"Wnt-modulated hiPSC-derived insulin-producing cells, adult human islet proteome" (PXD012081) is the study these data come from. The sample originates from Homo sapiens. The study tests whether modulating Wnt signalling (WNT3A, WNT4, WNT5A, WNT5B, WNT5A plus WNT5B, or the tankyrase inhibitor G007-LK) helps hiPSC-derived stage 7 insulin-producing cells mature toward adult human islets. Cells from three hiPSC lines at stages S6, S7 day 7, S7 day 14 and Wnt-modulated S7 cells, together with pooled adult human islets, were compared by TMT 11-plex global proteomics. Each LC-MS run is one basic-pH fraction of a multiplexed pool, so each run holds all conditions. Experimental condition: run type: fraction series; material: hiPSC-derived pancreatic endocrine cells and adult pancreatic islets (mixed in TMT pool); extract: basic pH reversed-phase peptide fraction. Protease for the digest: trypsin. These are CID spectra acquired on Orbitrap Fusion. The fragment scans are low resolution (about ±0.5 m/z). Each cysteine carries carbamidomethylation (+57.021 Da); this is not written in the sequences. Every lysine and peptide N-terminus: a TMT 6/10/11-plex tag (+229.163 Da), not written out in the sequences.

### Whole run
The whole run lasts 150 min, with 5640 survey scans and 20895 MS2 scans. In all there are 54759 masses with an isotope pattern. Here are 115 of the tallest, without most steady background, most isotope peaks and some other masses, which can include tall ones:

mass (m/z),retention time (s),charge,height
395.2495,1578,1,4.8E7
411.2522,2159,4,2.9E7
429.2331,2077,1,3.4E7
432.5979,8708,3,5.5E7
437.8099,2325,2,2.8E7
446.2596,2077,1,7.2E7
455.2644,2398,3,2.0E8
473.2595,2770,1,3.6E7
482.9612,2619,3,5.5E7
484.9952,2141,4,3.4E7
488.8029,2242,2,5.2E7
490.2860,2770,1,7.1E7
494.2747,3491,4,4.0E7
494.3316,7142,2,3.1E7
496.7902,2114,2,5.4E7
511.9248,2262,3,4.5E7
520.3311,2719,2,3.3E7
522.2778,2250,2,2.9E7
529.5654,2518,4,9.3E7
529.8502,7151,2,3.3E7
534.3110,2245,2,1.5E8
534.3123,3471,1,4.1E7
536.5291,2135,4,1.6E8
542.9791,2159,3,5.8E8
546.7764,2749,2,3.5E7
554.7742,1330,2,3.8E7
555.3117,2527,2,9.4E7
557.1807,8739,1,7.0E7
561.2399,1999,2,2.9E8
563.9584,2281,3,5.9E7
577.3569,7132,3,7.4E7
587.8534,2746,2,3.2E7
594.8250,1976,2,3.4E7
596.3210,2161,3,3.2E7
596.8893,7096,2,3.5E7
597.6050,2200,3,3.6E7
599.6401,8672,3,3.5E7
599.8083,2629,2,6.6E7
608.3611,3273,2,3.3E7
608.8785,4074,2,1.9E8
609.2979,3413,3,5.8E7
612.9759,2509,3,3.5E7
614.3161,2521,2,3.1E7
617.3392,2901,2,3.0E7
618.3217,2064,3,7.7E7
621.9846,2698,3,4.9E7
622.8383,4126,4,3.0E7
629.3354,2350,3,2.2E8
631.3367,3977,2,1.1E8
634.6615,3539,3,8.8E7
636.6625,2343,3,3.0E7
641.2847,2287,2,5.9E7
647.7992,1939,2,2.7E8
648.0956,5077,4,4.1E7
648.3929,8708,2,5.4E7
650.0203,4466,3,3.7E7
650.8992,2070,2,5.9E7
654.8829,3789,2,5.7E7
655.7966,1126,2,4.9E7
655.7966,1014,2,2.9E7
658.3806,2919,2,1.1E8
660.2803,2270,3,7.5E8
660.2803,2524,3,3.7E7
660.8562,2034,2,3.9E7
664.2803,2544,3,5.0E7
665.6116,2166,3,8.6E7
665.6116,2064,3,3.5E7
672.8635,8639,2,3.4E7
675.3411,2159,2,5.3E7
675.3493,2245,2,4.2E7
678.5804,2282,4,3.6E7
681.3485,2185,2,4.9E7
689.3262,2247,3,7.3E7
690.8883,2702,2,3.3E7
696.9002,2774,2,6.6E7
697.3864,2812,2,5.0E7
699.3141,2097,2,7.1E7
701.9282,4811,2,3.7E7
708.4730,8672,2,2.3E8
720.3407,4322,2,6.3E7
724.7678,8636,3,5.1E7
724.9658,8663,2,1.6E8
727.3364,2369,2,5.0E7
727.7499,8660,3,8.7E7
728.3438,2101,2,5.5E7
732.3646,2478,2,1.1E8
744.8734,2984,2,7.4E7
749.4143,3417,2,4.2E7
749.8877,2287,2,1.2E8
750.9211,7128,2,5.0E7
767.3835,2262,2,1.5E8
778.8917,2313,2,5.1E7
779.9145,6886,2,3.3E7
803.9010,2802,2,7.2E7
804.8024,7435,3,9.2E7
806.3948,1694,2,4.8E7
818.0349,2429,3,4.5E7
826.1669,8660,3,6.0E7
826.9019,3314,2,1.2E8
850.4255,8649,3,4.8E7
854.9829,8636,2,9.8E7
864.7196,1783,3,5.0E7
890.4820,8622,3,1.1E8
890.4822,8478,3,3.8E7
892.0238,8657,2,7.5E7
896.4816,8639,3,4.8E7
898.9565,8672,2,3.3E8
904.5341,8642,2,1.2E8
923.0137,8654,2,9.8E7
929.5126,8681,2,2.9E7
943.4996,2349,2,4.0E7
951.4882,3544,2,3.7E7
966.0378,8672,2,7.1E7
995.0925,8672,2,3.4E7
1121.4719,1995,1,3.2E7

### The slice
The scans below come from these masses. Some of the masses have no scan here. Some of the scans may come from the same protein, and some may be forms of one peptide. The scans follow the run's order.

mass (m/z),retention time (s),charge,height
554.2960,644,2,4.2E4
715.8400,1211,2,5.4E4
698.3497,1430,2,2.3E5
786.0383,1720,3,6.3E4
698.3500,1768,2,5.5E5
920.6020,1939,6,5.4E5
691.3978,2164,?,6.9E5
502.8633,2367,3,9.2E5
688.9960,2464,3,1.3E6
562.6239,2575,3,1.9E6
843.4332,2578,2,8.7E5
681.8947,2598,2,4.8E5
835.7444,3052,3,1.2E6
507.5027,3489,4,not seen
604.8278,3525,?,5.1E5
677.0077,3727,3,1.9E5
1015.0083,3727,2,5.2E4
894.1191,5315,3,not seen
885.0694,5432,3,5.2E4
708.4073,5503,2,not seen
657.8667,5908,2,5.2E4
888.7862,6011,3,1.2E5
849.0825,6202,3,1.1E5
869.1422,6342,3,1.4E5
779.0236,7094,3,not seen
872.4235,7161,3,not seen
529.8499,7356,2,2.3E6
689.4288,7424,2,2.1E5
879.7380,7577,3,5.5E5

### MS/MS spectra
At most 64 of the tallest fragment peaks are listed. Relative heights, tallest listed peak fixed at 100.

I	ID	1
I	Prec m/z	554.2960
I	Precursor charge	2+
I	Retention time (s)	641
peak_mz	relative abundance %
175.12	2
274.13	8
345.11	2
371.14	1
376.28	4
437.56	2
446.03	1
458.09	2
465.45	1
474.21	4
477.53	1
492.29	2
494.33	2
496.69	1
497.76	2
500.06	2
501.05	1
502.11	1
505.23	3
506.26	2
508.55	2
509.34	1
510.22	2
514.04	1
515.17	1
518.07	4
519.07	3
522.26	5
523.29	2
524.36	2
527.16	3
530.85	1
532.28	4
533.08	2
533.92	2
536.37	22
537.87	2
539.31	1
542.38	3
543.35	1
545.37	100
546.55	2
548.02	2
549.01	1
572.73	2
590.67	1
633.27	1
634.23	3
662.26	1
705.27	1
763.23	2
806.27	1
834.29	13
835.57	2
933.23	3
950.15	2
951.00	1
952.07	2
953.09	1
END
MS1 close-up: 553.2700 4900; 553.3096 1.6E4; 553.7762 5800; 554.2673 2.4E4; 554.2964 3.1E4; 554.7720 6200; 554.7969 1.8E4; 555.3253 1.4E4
Assigned peaks: y4 at 474.21 | b4 at 634.23 | a3 at 505.23 | prec-H2O^2 at 545.37
Shortlist:
  DTSTEIGR | about even
Source protein: Trafficking protein particle complex subunit 9 (TRAPPC9, Q96Q05), if the peptide is right

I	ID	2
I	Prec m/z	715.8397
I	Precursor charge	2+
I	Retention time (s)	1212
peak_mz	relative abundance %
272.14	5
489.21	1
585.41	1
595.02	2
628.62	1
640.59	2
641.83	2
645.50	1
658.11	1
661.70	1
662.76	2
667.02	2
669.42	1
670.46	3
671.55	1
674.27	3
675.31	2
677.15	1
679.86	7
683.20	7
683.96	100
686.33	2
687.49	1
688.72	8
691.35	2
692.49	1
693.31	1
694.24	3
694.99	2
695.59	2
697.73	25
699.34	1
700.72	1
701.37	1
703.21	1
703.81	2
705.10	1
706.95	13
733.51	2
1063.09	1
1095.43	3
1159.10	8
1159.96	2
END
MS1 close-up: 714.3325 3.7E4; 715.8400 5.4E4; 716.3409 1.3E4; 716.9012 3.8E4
Assigned peaks: a4 at 695.59 | prec-H2O^2 at 706.95
Shortlist:
  CVAYTGNNM[+15.9949]R | about even
Source protein: Kinesin-like protein KIF3A (KIF3A, Q9Y496), if the peptide is right

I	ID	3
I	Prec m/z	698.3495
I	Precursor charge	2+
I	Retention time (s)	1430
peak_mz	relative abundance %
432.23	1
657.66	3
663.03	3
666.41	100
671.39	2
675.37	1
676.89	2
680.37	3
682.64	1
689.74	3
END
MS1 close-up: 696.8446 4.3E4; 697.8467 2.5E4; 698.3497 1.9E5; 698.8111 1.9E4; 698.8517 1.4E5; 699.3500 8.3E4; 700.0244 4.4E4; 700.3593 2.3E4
Assigned peaks: y4 at 432.23
Shortlist:
  M[+15.9949]MQAQEAVSR | less likely
  MM[+15.9949]QAQEAVSR | less likely
Source protein: Amyloid-beta A4 precursor protein-binding family A member 1 (APBA1, Q02410) (or a close relative), if the peptide is right

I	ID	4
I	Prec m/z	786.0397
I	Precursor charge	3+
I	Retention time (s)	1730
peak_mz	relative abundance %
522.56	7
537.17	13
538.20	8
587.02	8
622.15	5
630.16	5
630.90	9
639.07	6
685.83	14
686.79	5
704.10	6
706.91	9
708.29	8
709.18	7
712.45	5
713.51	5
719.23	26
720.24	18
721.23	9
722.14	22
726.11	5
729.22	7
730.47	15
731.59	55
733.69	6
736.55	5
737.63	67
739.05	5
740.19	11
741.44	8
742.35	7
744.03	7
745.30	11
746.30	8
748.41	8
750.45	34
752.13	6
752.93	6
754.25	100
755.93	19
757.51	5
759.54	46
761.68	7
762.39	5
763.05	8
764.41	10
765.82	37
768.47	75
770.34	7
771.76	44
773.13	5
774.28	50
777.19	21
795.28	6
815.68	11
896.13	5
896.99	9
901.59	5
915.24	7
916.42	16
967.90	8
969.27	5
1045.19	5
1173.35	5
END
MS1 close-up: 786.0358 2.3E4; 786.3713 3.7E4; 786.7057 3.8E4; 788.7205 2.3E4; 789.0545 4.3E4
Assigned peaks: nothing assigned
Shortlist: no confident match

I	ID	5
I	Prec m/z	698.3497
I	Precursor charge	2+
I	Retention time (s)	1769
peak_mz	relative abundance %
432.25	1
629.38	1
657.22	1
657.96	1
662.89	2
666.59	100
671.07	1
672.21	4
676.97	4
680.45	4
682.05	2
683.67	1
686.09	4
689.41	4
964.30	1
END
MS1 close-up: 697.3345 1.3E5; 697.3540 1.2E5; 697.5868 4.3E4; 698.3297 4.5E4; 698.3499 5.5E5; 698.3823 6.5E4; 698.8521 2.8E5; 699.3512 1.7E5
Assigned peaks: y4 at 432.25 | y6-NH3 at 672.21
Shortlist:
  M[+15.9949]MQAQEAVSR | less likely
  MM[+15.9949]QAQEAVSR | less likely
Source protein: Amyloid-beta A4 precursor protein-binding family A member 1 (APBA1, Q02410) (or a close relative), if the peptide is right

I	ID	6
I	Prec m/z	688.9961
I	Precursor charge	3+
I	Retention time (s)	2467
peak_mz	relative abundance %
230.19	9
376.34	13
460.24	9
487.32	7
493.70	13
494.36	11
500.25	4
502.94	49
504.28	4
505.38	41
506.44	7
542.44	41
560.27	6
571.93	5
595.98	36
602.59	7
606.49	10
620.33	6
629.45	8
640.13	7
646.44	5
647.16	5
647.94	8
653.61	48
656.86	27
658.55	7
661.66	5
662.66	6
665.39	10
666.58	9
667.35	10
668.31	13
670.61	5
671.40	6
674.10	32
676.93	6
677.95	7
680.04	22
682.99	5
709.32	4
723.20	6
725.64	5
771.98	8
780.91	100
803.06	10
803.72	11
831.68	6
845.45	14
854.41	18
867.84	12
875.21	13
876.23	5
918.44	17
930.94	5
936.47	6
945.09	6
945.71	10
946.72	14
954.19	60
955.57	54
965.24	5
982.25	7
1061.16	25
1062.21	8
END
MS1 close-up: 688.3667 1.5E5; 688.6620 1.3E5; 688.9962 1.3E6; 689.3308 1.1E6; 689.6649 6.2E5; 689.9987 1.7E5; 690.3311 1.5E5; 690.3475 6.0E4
Assigned peaks: y1 +K at 376.34 | y2 +E at 505.38 | y3 +D at 620.33 | y5 +YA at 854.41 | y7^2 +D[+21.9819]Q at 560.27 | y8^2 +A at 595.98 | y12^2 at 803.72 | y13^2 +E at 867.84 | b2 +TE at 460.24 | b7 at 946.72 | b8^2 +D[+21.9819] at 542.44 | b9^2 +Q at 606.49 | b12^2 +YAD at 780.91 | b13^2 +E at 845.45 | y2-H2O at 487.32 | b12-H2O^2 at 771.98 | y2 M+1 at 506.44
Shortlist:
  TEGTQEADQYADEK, carrying a sodium ion in place of a proton (+21.982 Da) at an undetermined site | highly likely
Source protein: A-kinase anchor protein 12 (AKAP12, Q02952)

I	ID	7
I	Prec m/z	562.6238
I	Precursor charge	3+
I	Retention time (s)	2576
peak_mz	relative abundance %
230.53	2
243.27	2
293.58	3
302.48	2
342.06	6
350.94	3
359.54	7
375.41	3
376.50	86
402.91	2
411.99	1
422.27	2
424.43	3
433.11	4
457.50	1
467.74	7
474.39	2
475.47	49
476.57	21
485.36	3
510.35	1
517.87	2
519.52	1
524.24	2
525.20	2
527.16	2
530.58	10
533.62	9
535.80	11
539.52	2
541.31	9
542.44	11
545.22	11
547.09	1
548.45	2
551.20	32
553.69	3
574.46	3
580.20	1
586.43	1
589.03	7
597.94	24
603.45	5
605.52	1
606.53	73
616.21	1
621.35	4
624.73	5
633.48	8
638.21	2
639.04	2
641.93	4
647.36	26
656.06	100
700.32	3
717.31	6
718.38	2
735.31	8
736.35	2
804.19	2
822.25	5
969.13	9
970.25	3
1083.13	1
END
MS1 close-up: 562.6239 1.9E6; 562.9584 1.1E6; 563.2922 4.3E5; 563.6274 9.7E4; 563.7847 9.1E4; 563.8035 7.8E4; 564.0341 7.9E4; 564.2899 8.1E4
Assigned peaks: y1 +K at 376.50 | y2 +V at 475.47 | y3 +Q at 603.45 | y8^2 at 597.94 | b3 +DFE at 621.35 | b4 +N at 735.31 | b5 +S at 822.25 | b6 +M[+15.9949] at 969.13 | b6^2 at 485.36 | b7^2 +N at 542.44 | b8^2 +Q at 606.53 | b9^2 +V at 656.06 | y4-NH3 at 700.32 | y7^2 or b7-H2O^2 at 533.62 | y2 M+1 at 476.57 | b4 M+1 at 736.35 | b6 M+1 at 970.25
Shortlist:
  DFENSM[+15.9949]NQVK | almost certain
Source protein: Enoyl-CoA delta isomerase 2 (ECI2, O75521)

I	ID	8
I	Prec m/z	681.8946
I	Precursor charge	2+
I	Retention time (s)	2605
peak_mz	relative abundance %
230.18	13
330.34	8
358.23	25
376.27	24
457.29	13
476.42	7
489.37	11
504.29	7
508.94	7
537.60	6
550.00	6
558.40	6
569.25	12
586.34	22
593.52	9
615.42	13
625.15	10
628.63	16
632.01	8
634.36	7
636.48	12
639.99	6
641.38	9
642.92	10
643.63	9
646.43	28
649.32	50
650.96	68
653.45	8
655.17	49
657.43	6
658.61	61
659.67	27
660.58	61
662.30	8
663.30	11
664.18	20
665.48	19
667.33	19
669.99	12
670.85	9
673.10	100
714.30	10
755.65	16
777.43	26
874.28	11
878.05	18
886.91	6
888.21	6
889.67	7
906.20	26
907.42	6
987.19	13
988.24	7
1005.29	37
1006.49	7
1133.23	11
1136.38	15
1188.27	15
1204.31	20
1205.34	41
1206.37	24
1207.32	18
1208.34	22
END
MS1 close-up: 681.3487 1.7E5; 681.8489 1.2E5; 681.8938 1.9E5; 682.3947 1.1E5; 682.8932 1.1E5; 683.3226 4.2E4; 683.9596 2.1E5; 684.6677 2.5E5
Assigned peaks: y1 +K at 376.27 | y2 +L at 489.37 | y3 +C at 649.32 | y4 +Q at 777.43 | b1 +Q at 358.23 | b2 +V at 457.29 | b3 +E at 586.34 | b4 +Q at 714.30 | b5 +C at 874.28 | b3-NH3 at 569.25 | a1 at 330.34 | a3 at 558.40 | prec-H2O^2 at 673.10
Shortlist:
  QVEQCLK | almost certain
Source protein: Nucleolus and neural progenitor protein (NEPRO, Q6NW34)

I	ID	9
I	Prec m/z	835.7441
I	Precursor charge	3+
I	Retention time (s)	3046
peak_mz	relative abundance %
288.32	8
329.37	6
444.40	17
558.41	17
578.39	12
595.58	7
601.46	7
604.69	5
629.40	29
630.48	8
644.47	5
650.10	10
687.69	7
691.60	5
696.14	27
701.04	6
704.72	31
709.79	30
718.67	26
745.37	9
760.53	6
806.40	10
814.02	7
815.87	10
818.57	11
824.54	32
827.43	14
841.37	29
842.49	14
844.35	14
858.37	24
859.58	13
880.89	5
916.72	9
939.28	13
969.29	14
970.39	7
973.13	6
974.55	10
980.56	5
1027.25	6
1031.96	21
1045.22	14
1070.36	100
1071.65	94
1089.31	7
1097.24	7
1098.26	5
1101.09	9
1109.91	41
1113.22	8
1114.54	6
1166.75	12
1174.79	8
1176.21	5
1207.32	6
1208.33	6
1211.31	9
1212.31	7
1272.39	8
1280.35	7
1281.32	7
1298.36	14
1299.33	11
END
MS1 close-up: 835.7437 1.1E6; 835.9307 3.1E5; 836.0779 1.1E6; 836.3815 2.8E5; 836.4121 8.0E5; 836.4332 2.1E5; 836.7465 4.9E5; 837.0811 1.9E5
Assigned peaks: y2 +IR at 288.32 | y6 at 745.37 | y7 +L at 858.37 | y9 +PD at 1070.36 | y12^2 +NSH at 704.72 | y16^2 at 939.28 | y17^2 +A at 974.55 | y18^2 +N at 1031.96 | b2 +VD at 444.40 | b3 +N at 558.41 | b4 +A at 629.40 | b6 +PD at 841.37 | b7 +Q at 969.29 | b9 +QN at 1211.31 | b10 +S at 1298.36 | b11^2 +H at 718.67 | b13^2 +PD at 824.54 | b14^2 +L at 880.89 | b15^2 +A at 916.72 | b16^2 +Q at 980.56 | b17^2 +E at 1045.22 | b18^2 +E at 1109.91 | b10^2 or y17^3 at 650.10 | b11-H2O^2 or b11-NH3^2 at 709.79 | b13-NH3^2 or b13-H2O^2 at 815.87 | b4 M+1 at 630.48 | b6 M+1 at 842.49 | b7 M+1 at 970.39 | b9 M+1 at 1212.31 | b10 M+1 at 1299.33
Shortlist:
  VDNAPDQQNSHPDLAQEEIR | almost certain
Source protein: Contactin-associated protein-like 2 (CNTNAP2, Q9UHC6)

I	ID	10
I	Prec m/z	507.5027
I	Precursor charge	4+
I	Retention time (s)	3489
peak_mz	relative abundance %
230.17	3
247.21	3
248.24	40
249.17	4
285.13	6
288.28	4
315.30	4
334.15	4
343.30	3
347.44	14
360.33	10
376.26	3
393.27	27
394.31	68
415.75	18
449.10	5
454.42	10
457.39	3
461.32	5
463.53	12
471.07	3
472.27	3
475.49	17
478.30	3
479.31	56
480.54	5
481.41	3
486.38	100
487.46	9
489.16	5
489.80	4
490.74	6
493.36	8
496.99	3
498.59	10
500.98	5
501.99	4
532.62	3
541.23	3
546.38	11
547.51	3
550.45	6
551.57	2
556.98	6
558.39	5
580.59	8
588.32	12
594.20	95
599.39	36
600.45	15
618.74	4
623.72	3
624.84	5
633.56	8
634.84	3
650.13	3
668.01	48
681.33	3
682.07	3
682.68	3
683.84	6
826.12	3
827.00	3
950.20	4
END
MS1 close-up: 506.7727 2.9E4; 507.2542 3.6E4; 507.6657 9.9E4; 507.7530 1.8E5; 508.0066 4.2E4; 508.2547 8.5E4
Assigned peaks: nothing assigned
Shortlist: unassigned

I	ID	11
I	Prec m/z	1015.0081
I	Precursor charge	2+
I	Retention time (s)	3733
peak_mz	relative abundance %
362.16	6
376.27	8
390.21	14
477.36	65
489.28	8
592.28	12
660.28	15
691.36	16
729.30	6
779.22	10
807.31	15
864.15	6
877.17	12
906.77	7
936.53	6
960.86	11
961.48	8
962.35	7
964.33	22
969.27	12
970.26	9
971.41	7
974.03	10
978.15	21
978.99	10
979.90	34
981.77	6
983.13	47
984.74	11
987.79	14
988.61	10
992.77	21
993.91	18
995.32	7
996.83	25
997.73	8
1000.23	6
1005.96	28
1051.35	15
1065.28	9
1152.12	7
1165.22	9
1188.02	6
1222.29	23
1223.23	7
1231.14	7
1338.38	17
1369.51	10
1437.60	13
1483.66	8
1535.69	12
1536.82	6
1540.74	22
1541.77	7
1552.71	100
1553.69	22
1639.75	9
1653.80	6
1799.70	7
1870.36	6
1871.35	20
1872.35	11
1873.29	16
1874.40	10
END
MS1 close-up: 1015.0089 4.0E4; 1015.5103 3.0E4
Assigned peaks: y1 +K at 376.27 | y2 +T at 477.36 | y3 +D at 592.28 | y4 +V at 691.36 | y6 +GE at 877.17 | y7 +S at 964.33 | y8 +S at 1051.35 | y11 +FGN at 1369.51 | y12 +N at 1483.66 | y13 +G at 1540.74 | y14 +V at 1639.75 | b1 +C at 390.21 | b2 +V at 489.28 | b4 +GN at 660.28 | b5 +F at 807.31 | b6 +G at 864.15 | b8 +NS at 1065.28 | b11 +SGE at 1338.38 | b12 +V at 1437.60 | b13 +D at 1552.71 | b14 +T at 1653.80 | b7-NH3 at 961.48 | b13-NH3 at 1535.69 | a1 at 362.16 | a5 at 779.22 | prec-H2O^2 at 1005.96 | b13-NH3 M+1 at 1536.82 | y13 M+1 at 1541.77 | b13 M+1 at 1553.69
Shortlist:
  CVGNFGNSSGEVDTK | almost certain
Source protein: CWF19-like protein 1 (CWF19L1, Q69YN2)

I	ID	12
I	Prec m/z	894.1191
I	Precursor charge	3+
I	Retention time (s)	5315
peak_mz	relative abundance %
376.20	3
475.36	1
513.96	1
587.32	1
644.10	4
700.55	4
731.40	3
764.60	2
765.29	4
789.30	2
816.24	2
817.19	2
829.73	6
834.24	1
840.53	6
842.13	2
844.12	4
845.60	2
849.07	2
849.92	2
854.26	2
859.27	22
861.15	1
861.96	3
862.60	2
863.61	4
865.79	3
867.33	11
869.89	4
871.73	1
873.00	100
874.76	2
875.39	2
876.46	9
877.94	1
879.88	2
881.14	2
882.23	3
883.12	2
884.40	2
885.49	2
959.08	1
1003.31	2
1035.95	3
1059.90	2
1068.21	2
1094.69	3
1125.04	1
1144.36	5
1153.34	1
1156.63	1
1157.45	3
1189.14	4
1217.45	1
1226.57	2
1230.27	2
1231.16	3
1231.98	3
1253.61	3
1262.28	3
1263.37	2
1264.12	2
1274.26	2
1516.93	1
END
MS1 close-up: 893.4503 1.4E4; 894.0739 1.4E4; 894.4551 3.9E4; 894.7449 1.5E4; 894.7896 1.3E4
Assigned peaks: b7^2 at 644.10 | b8^2 +L at 700.55 | b10^2 +EE at 829.73 | b11^2 +S at 873.00 | b14^2 +NM[+15.9949]E at 1068.21 | b16^2 +LE at 1189.14 | b17^2 +E at 1253.61
Shortlist:
  AEEQEKLLEESNM[+15.9949]ELEER | almost certain
Source protein: Kinesin-like protein KIF3A (KIF3A, Q9Y496)

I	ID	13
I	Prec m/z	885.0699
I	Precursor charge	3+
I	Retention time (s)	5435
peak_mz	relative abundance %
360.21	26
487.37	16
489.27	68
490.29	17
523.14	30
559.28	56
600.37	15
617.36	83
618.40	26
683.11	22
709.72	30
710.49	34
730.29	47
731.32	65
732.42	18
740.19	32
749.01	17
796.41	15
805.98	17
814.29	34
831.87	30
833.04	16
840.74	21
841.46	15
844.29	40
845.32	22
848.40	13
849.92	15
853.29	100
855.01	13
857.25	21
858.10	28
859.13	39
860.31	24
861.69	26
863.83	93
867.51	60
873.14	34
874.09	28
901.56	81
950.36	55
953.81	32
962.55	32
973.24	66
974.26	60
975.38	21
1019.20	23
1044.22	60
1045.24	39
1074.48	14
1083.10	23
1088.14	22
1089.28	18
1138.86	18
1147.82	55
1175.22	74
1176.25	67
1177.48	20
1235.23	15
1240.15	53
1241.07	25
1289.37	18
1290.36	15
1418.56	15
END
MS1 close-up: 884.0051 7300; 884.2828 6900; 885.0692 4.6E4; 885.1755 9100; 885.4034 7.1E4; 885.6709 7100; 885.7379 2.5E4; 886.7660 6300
Assigned peaks: y3 +NAR at 360.21 | y4 +E at 489.27 | y5 +Q at 617.36 | y6 +L at 730.29 | y7 +E at 859.13 | y10 +M[+15.9949]ND at 1235.23 | y11^2 +E at 683.11 | y12^2 +N at 740.19 | b3 +ETV at 559.28 | b5 +GD at 731.32 | b6 +L at 844.29 | b7 +E at 973.24 | b8 +A at 1044.22 | b10 +MN at 1289.37 | b11 +E at 1418.56 | b11^2 at 709.72 | b15^2 at 962.55 | b17^2 +LQ at 1083.10 | b20^2 +ENA at 1240.15 | y13-H2O^2 at 796.41 | y14^2 or b13^2 at 840.74 | y17^2 or b16^2 at 1019.20 | y9 or y19-H2O^2 at 1088.14 | y20^2 or b18^2 at 1147.82 | y4 M+1 at 490.29 | b5 M+1 at 732.42 | b6 M+1 at 845.32 | y7 M+1 at 860.31 | b8 M+1 at 1045.24 | b10 M+1 at 1290.36
Shortlist:
  ETVGDLEAMNEM[+15.9949]NDELQENAR | almost certain
Source protein: Dynactin subunit 1 (DCTN1, Q14203)

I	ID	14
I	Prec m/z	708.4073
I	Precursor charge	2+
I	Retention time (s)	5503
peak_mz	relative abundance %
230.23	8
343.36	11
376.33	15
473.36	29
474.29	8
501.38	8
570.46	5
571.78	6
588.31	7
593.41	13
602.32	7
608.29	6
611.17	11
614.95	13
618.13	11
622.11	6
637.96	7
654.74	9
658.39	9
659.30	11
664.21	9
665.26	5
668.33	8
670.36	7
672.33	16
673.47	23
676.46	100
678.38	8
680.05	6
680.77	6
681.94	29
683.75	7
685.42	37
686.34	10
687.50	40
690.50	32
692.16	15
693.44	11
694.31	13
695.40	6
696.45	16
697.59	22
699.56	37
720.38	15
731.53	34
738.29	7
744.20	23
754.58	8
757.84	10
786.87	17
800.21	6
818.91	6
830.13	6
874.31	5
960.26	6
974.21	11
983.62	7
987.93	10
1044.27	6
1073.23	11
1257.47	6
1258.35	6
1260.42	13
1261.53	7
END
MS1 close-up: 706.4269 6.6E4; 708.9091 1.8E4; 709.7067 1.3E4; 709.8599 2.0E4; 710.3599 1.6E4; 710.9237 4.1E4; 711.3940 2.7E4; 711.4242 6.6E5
Assigned peaks: y4 at 501.38 | y6 +TE at 731.53 | b1 +I at 343.36 | b3 +IN at 570.46 | b4 +N[+0.9840] at 685.42 | b4-NH3 at 668.33 | prec-H2O^2 at 699.56 | b4 M+1 at 686.34
Shortlist:
  IINN[+0.9840]TENLVR | about even
Source protein: Phosphoserine aminotransferase (PSAT1, Q9Y617), if the peptide is right

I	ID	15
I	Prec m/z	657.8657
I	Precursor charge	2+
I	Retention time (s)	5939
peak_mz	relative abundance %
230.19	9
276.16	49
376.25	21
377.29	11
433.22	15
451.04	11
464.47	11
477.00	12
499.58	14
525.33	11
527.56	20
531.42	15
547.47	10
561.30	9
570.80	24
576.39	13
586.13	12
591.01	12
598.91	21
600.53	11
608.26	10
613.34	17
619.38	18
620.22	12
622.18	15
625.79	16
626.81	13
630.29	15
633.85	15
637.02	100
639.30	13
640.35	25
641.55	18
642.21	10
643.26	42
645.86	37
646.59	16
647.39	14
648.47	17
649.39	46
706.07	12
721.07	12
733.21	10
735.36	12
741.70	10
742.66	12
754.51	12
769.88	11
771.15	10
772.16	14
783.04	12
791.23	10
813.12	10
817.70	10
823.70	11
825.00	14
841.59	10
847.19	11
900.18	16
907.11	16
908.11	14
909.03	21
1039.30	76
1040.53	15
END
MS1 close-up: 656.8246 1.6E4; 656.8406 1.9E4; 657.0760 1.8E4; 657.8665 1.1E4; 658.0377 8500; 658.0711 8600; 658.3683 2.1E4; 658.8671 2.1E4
Assigned peaks: y2 +TR at 276.16 | y5 +AVD at 561.30 | b4 at 754.51 | b7 +AVD at 1039.30
Shortlist:
  FTLYAVDTR | highly likely
Source protein: Astrotactin-2 (ASTN2, O75129)

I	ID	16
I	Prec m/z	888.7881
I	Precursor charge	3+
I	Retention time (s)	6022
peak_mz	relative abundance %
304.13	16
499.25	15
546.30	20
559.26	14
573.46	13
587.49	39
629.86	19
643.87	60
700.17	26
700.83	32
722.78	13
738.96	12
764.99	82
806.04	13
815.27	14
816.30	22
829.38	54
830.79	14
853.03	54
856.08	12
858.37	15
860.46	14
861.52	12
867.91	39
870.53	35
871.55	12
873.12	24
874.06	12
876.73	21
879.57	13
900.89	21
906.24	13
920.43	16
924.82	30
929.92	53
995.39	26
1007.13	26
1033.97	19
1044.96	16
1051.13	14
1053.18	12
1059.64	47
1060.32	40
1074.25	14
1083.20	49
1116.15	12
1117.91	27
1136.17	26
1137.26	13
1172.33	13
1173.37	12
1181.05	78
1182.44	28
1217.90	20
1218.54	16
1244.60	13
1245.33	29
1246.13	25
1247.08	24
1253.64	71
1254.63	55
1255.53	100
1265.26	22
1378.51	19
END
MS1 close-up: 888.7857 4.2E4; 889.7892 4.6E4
Against scan 12, this peptide measures about 15.99 Da lighter. Recurring here: that scan's b7^2, b8^2, b10^2 and b11^2. Moved by the same mass, divided by the ion's charge: that scan's b14^2 to 1060.32, b16^2 to 1181.05.
Assigned peaks: y2 +ER at 304.13 | y4 +LE at 546.30 | y7 +NME at 920.43 | y11 at 1378.51 | y13^2 +KL at 924.82 | y16^2 +EQE at 1117.91 | y17^2 +E at 1182.44 | b3 +AEE at 559.26 | b5 +QE at 816.30 | b6^2 +K at 587.49 | b7^2 +L at 643.87 | b8^2 +L at 700.83 | b9^2 +E at 764.99 | b10^2 +E at 829.38 | b11^2 +S at 873.12 | b12^2 +N at 929.92 | b13^2 +M at 995.39 | b14^2 +E at 1060.32 | b16^2 +LE at 1181.05 | b14-H2O^2 at 1051.13 | b16-H2O^2 at 1172.33
Shortlist:
  AEEQEKLLEESNMELEER | almost certain
Source protein: Kinesin-like protein KIF3A (KIF3A, Q9Y496)

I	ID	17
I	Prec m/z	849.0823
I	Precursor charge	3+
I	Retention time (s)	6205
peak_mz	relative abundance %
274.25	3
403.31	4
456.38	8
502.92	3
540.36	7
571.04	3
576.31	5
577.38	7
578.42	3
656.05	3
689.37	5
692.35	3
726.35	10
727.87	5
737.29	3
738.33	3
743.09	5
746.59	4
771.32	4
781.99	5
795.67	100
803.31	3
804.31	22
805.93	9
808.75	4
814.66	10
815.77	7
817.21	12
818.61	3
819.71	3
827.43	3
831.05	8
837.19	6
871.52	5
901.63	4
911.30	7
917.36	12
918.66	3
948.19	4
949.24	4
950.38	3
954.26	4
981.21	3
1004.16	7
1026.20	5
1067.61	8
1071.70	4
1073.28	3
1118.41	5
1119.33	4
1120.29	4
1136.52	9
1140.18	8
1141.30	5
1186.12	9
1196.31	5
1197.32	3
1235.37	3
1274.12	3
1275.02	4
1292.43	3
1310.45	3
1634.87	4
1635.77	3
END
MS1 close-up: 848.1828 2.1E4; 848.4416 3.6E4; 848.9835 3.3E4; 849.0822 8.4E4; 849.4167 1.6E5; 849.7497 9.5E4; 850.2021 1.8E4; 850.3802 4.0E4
Assigned peaks: y2 +VR at 274.25 | y4 +HE at 540.36 | y5 +W at 726.35 | y7 +GQ at 911.30 | y9 +ND at 1140.18 | y11 +GL at 1310.45 | y13^2 +GS at 727.87 | y14^2 +S at 771.32 | y15^2 +S at 814.66 | y16^2 +I at 871.52 | b3 +MSQ at 576.31 | b4 +I at 689.37 | b5 +D at 804.31 | b6 +I at 917.36 | b11 at 1292.43 | b19^2 at 1136.52 | b20^2 +V at 1186.12 | y15-H2O^2 at 805.93 | y9 M+1 at 1141.30
Shortlist:
  MSQIDISSGSGLNDGQWHEVR | almost certain
Source protein: Contactin-associated protein-like 2 (CNTNAP2, Q9UHC6)

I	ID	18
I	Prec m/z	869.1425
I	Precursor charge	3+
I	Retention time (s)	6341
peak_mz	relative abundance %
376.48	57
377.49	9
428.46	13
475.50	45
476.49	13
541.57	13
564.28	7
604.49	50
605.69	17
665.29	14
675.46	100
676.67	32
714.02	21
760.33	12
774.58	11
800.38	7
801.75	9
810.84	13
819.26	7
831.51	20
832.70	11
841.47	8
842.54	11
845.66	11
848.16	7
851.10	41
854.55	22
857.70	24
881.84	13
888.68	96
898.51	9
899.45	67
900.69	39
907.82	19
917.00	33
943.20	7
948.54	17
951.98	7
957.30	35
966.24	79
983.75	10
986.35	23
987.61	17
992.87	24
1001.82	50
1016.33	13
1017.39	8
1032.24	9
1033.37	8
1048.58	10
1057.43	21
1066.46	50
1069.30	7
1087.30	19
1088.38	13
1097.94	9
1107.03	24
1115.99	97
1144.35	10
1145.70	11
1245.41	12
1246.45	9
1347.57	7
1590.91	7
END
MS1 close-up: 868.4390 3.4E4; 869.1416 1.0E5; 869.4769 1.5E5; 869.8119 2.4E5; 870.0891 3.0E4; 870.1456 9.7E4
Assigned peaks: y1 +K at 376.48 | y2 +V at 475.50 | y3 +E at 604.49 | y4 +A at 675.46 | y5 +V at 774.58 | y6 +G at 831.51 | y7 +G at 888.68 | y13^2 at 760.33 | y14^2 +T at 810.84 | b2 +VV at 428.46 | b3 +L at 541.57 | b6 +GDS at 800.38 | b7 +V at 899.45 | b18^2 at 966.24 | b19^2 +A at 1001.82 | b20^2 +E at 1066.46 | b21^2 +V at 1115.99 | b18-H2O^2 at 957.30 | y1 M+1 at 377.49 | y2 M+1 at 476.49 | y6 M+1 at 832.70
Shortlist:
  VVLGDSVSTGTTDQQGGVAEVK | almost certain
Source protein: Guided entry of tail-anchored proteins factor CAMLG (CAMLG, P49069)

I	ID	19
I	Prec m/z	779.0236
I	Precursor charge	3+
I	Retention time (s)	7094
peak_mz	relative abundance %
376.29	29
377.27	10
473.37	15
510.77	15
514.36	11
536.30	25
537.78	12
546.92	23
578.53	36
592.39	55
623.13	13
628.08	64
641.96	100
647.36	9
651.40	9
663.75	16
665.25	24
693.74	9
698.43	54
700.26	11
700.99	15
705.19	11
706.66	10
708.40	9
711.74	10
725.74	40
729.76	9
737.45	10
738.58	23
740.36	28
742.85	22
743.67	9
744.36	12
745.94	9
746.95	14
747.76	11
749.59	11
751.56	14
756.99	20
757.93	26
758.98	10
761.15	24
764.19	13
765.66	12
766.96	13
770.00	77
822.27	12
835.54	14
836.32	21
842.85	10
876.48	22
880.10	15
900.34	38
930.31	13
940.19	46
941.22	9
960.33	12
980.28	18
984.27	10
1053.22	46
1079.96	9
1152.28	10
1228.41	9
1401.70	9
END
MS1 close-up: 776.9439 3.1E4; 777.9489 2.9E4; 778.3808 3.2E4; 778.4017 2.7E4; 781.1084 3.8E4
Assigned peaks: y1 +K at 376.29 | y2 +C at 536.30 | y3 +E at 665.25 | y5 +CD at 940.19 | y6 +L at 1053.22 | y7 +V at 1152.28 | y9^2 +CY at 738.58 | b2 +FH at 514.36 | b3 +W at 700.26 | b5^2 +CC at 510.77 | b6^2 +Y at 592.39 | b7^2 +V at 641.96 | b8^2 +L at 698.43 | b10^2 +CD at 836.32 | b11^2 +E at 900.34 | y3-H2O at 647.36 | b12^2 or y12^2 at 980.28 | y5 M+1 at 941.22
Shortlist:
  FHWCCYVLCDECK | almost certain
Source protein: Protein Wnt-10b (WNT10B, O00744)

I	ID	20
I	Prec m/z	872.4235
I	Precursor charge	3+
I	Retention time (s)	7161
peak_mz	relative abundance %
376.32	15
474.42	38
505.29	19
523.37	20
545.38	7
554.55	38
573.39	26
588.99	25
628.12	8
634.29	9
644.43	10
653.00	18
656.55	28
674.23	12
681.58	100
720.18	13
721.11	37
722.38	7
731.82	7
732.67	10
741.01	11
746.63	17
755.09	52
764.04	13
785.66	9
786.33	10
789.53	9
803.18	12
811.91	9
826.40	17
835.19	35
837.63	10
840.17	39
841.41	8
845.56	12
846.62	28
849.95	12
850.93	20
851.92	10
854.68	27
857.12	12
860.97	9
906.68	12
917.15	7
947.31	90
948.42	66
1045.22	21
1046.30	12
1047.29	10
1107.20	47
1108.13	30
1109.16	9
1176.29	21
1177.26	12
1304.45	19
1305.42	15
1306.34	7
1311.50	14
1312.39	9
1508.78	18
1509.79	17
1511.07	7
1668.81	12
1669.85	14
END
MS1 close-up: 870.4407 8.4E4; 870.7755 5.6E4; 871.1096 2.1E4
Assigned peaks: y1 +K at 376.32 | y2 +E at 505.29 | y3 +E at 634.29 | y4 +S at 721.11 | y6 +PE at 947.31 | y7 +C at 1107.20 | y7^2 at 554.55 | y9 +GF at 1311.50 | y9^2 at 656.55 | y10^2 +Q at 720.18 | y11^2 +M at 785.66 | y12^2 +Q at 849.95 | y13^2 +N at 906.68 | b3 +MIV at 573.39 | b4 +T at 674.23 | b5 +E at 803.18 | b6 +N at 917.15 | b7 +Q at 1045.22 | b8 +M at 1176.29 | b9 +Q at 1304.45 | b9^2 at 653.00 | b10^2 +G at 681.58 | b11^2 +F at 755.09 | b12^2 +C at 835.19 | y6^2 or b2 at 474.42 | y6 M+1 at 948.42 | b7 M+1 at 1046.30 | y7 M+1 at 1108.13 | b8 M+1 at 1177.26 | b9 M+1 at 1305.42 | y9 M+1 at 1312.39
Shortlist:
  MIVTENQMQGFCPESEEK | almost certain
Source protein: P2X purinoceptor 3 (P2RX3, P56373)

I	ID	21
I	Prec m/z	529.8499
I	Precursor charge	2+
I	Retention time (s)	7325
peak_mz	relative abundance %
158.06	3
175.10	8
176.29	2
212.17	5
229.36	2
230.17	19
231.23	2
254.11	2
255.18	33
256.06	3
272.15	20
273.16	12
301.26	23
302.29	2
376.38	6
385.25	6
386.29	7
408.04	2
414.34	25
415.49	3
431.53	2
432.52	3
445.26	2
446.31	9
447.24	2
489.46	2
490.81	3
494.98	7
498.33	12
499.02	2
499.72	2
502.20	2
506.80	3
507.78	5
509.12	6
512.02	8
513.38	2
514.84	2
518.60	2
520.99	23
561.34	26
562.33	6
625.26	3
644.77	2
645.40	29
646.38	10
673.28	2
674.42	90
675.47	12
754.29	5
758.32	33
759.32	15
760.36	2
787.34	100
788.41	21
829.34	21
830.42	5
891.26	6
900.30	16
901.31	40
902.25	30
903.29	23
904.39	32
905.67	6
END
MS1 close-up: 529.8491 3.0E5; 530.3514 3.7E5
Assigned peaks: y1 +R at 175.10 | y2 +P at 272.15 | y3 +I at 385.25 | y4 +L at 498.33 | y5 +F at 645.40 | y6 +L at 758.32 | b1 +A at 301.26 | b2 +L at 414.34 | b3 +F at 561.34 | b4 +L at 674.42 | b5 +I at 787.34 | y1-NH3 at 158.06 | y2-H2O at 254.11 | a2 at 386.29 | prec-H2O^2 at 520.99 | b2 M+1 at 415.49 | b3 M+1 at 562.33 | y5 M+1 at 646.38 | b4 M+1 at 675.47 | y6 M+1 at 759.32 | b5 M+1 at 788.41
Shortlist:
  ALFLIPR | almost certain
Source protein: Mitogen-activated protein kinase kinase kinase kinase 4 (MAP4K4, O95819) (or a close relative)

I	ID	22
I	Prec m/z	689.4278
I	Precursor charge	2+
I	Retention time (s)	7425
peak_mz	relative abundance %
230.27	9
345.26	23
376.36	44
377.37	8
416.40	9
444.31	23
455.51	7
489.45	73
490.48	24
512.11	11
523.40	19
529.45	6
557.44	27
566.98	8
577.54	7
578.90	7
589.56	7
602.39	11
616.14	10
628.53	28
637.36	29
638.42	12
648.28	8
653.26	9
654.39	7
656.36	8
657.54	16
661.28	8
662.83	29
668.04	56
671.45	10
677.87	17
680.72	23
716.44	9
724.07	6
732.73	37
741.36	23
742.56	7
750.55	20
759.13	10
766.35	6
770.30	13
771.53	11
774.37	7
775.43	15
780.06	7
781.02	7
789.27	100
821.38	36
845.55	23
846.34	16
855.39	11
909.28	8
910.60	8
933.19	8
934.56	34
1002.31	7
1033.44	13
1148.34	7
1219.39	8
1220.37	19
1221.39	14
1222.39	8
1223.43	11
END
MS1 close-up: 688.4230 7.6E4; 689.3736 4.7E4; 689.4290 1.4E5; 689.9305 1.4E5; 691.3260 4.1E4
Assigned peaks: y1 +K at 376.36 | y2 +F at 523.40 | y3 +N at 637.36 | y4 +L at 750.55 | y5 +A at 821.38 | y6 +I at 934.56 | b1 +D at 345.26 | b2 +V at 444.31 | b3 +I at 557.44 | b4 +A at 628.53 | a2 at 416.40 | a3 at 529.45 | prec-H2O^2 at 680.72 | y1 M+1 at 377.37 | y3 M+1 at 638.42
Shortlist:
  DVIALNFK | almost certain
Source protein: Contactin-associated protein-like 2 (CNTNAP2, Q9UHC6)

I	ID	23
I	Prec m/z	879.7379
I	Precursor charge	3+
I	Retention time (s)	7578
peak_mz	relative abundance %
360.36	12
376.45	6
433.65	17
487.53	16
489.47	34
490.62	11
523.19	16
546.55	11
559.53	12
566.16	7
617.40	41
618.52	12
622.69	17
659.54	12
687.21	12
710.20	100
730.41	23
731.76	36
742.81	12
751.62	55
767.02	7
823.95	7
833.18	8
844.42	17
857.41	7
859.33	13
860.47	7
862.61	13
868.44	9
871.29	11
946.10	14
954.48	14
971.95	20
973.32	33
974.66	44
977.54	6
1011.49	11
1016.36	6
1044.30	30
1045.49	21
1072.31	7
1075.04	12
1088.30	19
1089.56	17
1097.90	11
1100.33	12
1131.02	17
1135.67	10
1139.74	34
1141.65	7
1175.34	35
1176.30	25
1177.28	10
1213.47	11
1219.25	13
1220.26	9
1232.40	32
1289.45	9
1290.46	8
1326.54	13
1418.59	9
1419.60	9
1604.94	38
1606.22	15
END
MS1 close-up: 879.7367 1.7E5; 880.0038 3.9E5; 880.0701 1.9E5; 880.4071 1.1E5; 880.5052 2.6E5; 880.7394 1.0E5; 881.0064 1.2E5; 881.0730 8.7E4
Compared with scan 13, this peptide measures about 16.00 Da lighter. Shared peaks include scan 13's b10, b11, b11^2, y3, y4, y5, y6 and y7. Shifted by that mass, divided by the ion's charge: scan 13's b17^2 to 1075.04, b20^2 to 1232.40, y12^2 to 731.76.
Assigned peaks: y3 +NAR at 360.36 | y4 +E at 489.47 | y5 +Q at 617.40 | y6 +L at 730.41 | y7 +E at 859.33 | y8 +D at 974.66 | y9 +N at 1088.30 | y12^2 +NEM at 731.76 | y14^2 +AM at 833.18 | y19^2 at 1089.56 | b6 at 844.42 | b7 +E at 973.32 | b8 +A at 1044.30 | b9 +M at 1175.34 | b10 +N at 1289.45 | b11 +E at 1418.59 | b11^2 at 710.20 | b17^2 at 1075.04 | b18^2 +E at 1139.74 | b20^2 +NA at 1232.40 | y4 M+1 at 490.62 | y5 M+1 at 618.52 | y7 M+1 at 860.47 | b8 M+1 at 1045.49 | b9 M+1 at 1176.30 | b10 M+1 at 1290.46 | b11 M+1 at 1419.60
Shortlist:
  ETVGDLEAMNEMNDELQENAR | almost certain
Source protein: Dynactin subunit 1 (DCTN1, Q14203)

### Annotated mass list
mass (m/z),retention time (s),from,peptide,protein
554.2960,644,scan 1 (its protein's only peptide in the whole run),DTSTEIGR (only a guess),"TRAPPC9, if the peptide is right (rests on one peptide)"
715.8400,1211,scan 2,CVAYTGNNM[+15.9949]R (uncertain),"KIF3A, if the peptide is right"
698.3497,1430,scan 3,M[+15.9949]MQAQEAVSR (only a guess),"APBA1 (or a close relative), if the peptide is right"
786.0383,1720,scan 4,unassigned,-
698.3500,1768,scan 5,M[+15.9949]MQAQEAVSR (only a guess),"APBA1 (or a close relative), if the peptide is right"
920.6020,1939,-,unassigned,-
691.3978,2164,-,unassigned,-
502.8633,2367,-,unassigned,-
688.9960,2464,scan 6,TEGTQEADQYADEK + a sodium ion in place of a proton (+21.982 Da) (site open),AKAP12
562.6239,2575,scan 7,DFENSM[+15.9949]NQVK,ECI2
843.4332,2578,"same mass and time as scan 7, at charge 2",DFENSM[+15.9949]NQVK,ECI2
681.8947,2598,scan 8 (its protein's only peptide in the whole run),QVEQCLK,NEPRO (rests on one peptide)
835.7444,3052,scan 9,VDNAPDQQNSHPDLAQEEIR,CNTNAP2
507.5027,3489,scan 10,unassigned,-
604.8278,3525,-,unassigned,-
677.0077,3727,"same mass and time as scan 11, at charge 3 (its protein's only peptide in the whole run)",CVGNFGNSSGEVDTK,CWF19L1 (rests on one peptide)
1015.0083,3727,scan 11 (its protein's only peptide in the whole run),CVGNFGNSSGEVDTK,CWF19L1 (rests on one peptide)
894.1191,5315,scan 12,AEEQEKLLEESNM[+15.9949]ELEER,KIF3A
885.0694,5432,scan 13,ETVGDLEAMNEM[+15.9949]NDELQENAR,DCTN1
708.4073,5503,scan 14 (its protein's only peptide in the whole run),IINN[+0.9840]TENLVR (uncertain),"PSAT1, if the peptide is right (rests on one peptide)"
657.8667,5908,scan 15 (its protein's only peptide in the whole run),FTLYAVDTR,ASTN2 (rests on one peptide)
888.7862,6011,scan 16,AEEQEKLLEESNMELEER,KIF3A
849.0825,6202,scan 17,MSQIDISSGSGLNDGQWHEVR,CNTNAP2
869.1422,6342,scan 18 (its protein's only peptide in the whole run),VVLGDSVSTGTTDQQGGVAEVK,CAMLG (rests on one peptide)
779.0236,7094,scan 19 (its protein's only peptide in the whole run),FHWCCYVLCDECK,WNT10B (rests on one peptide)
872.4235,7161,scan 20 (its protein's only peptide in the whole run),MIVTENQMQGFCPESEEK,P2RX3 (rests on one peptide)
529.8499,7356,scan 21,ALFLIPR,MAP4K4 (or a close relative)
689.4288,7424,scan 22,DVIALNFK,CNTNAP2
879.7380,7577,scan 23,ETVGDLEAMNEMNDELQENAR,DCTN1

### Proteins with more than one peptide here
- Scans 9, 17 and 22: 3 peptides of Contactin-associated protein-like 2 (CNTNAP2, Q9UHC6). These scans cover residues 210-217, 442-462 and 1033-1052 of its 1331 residues.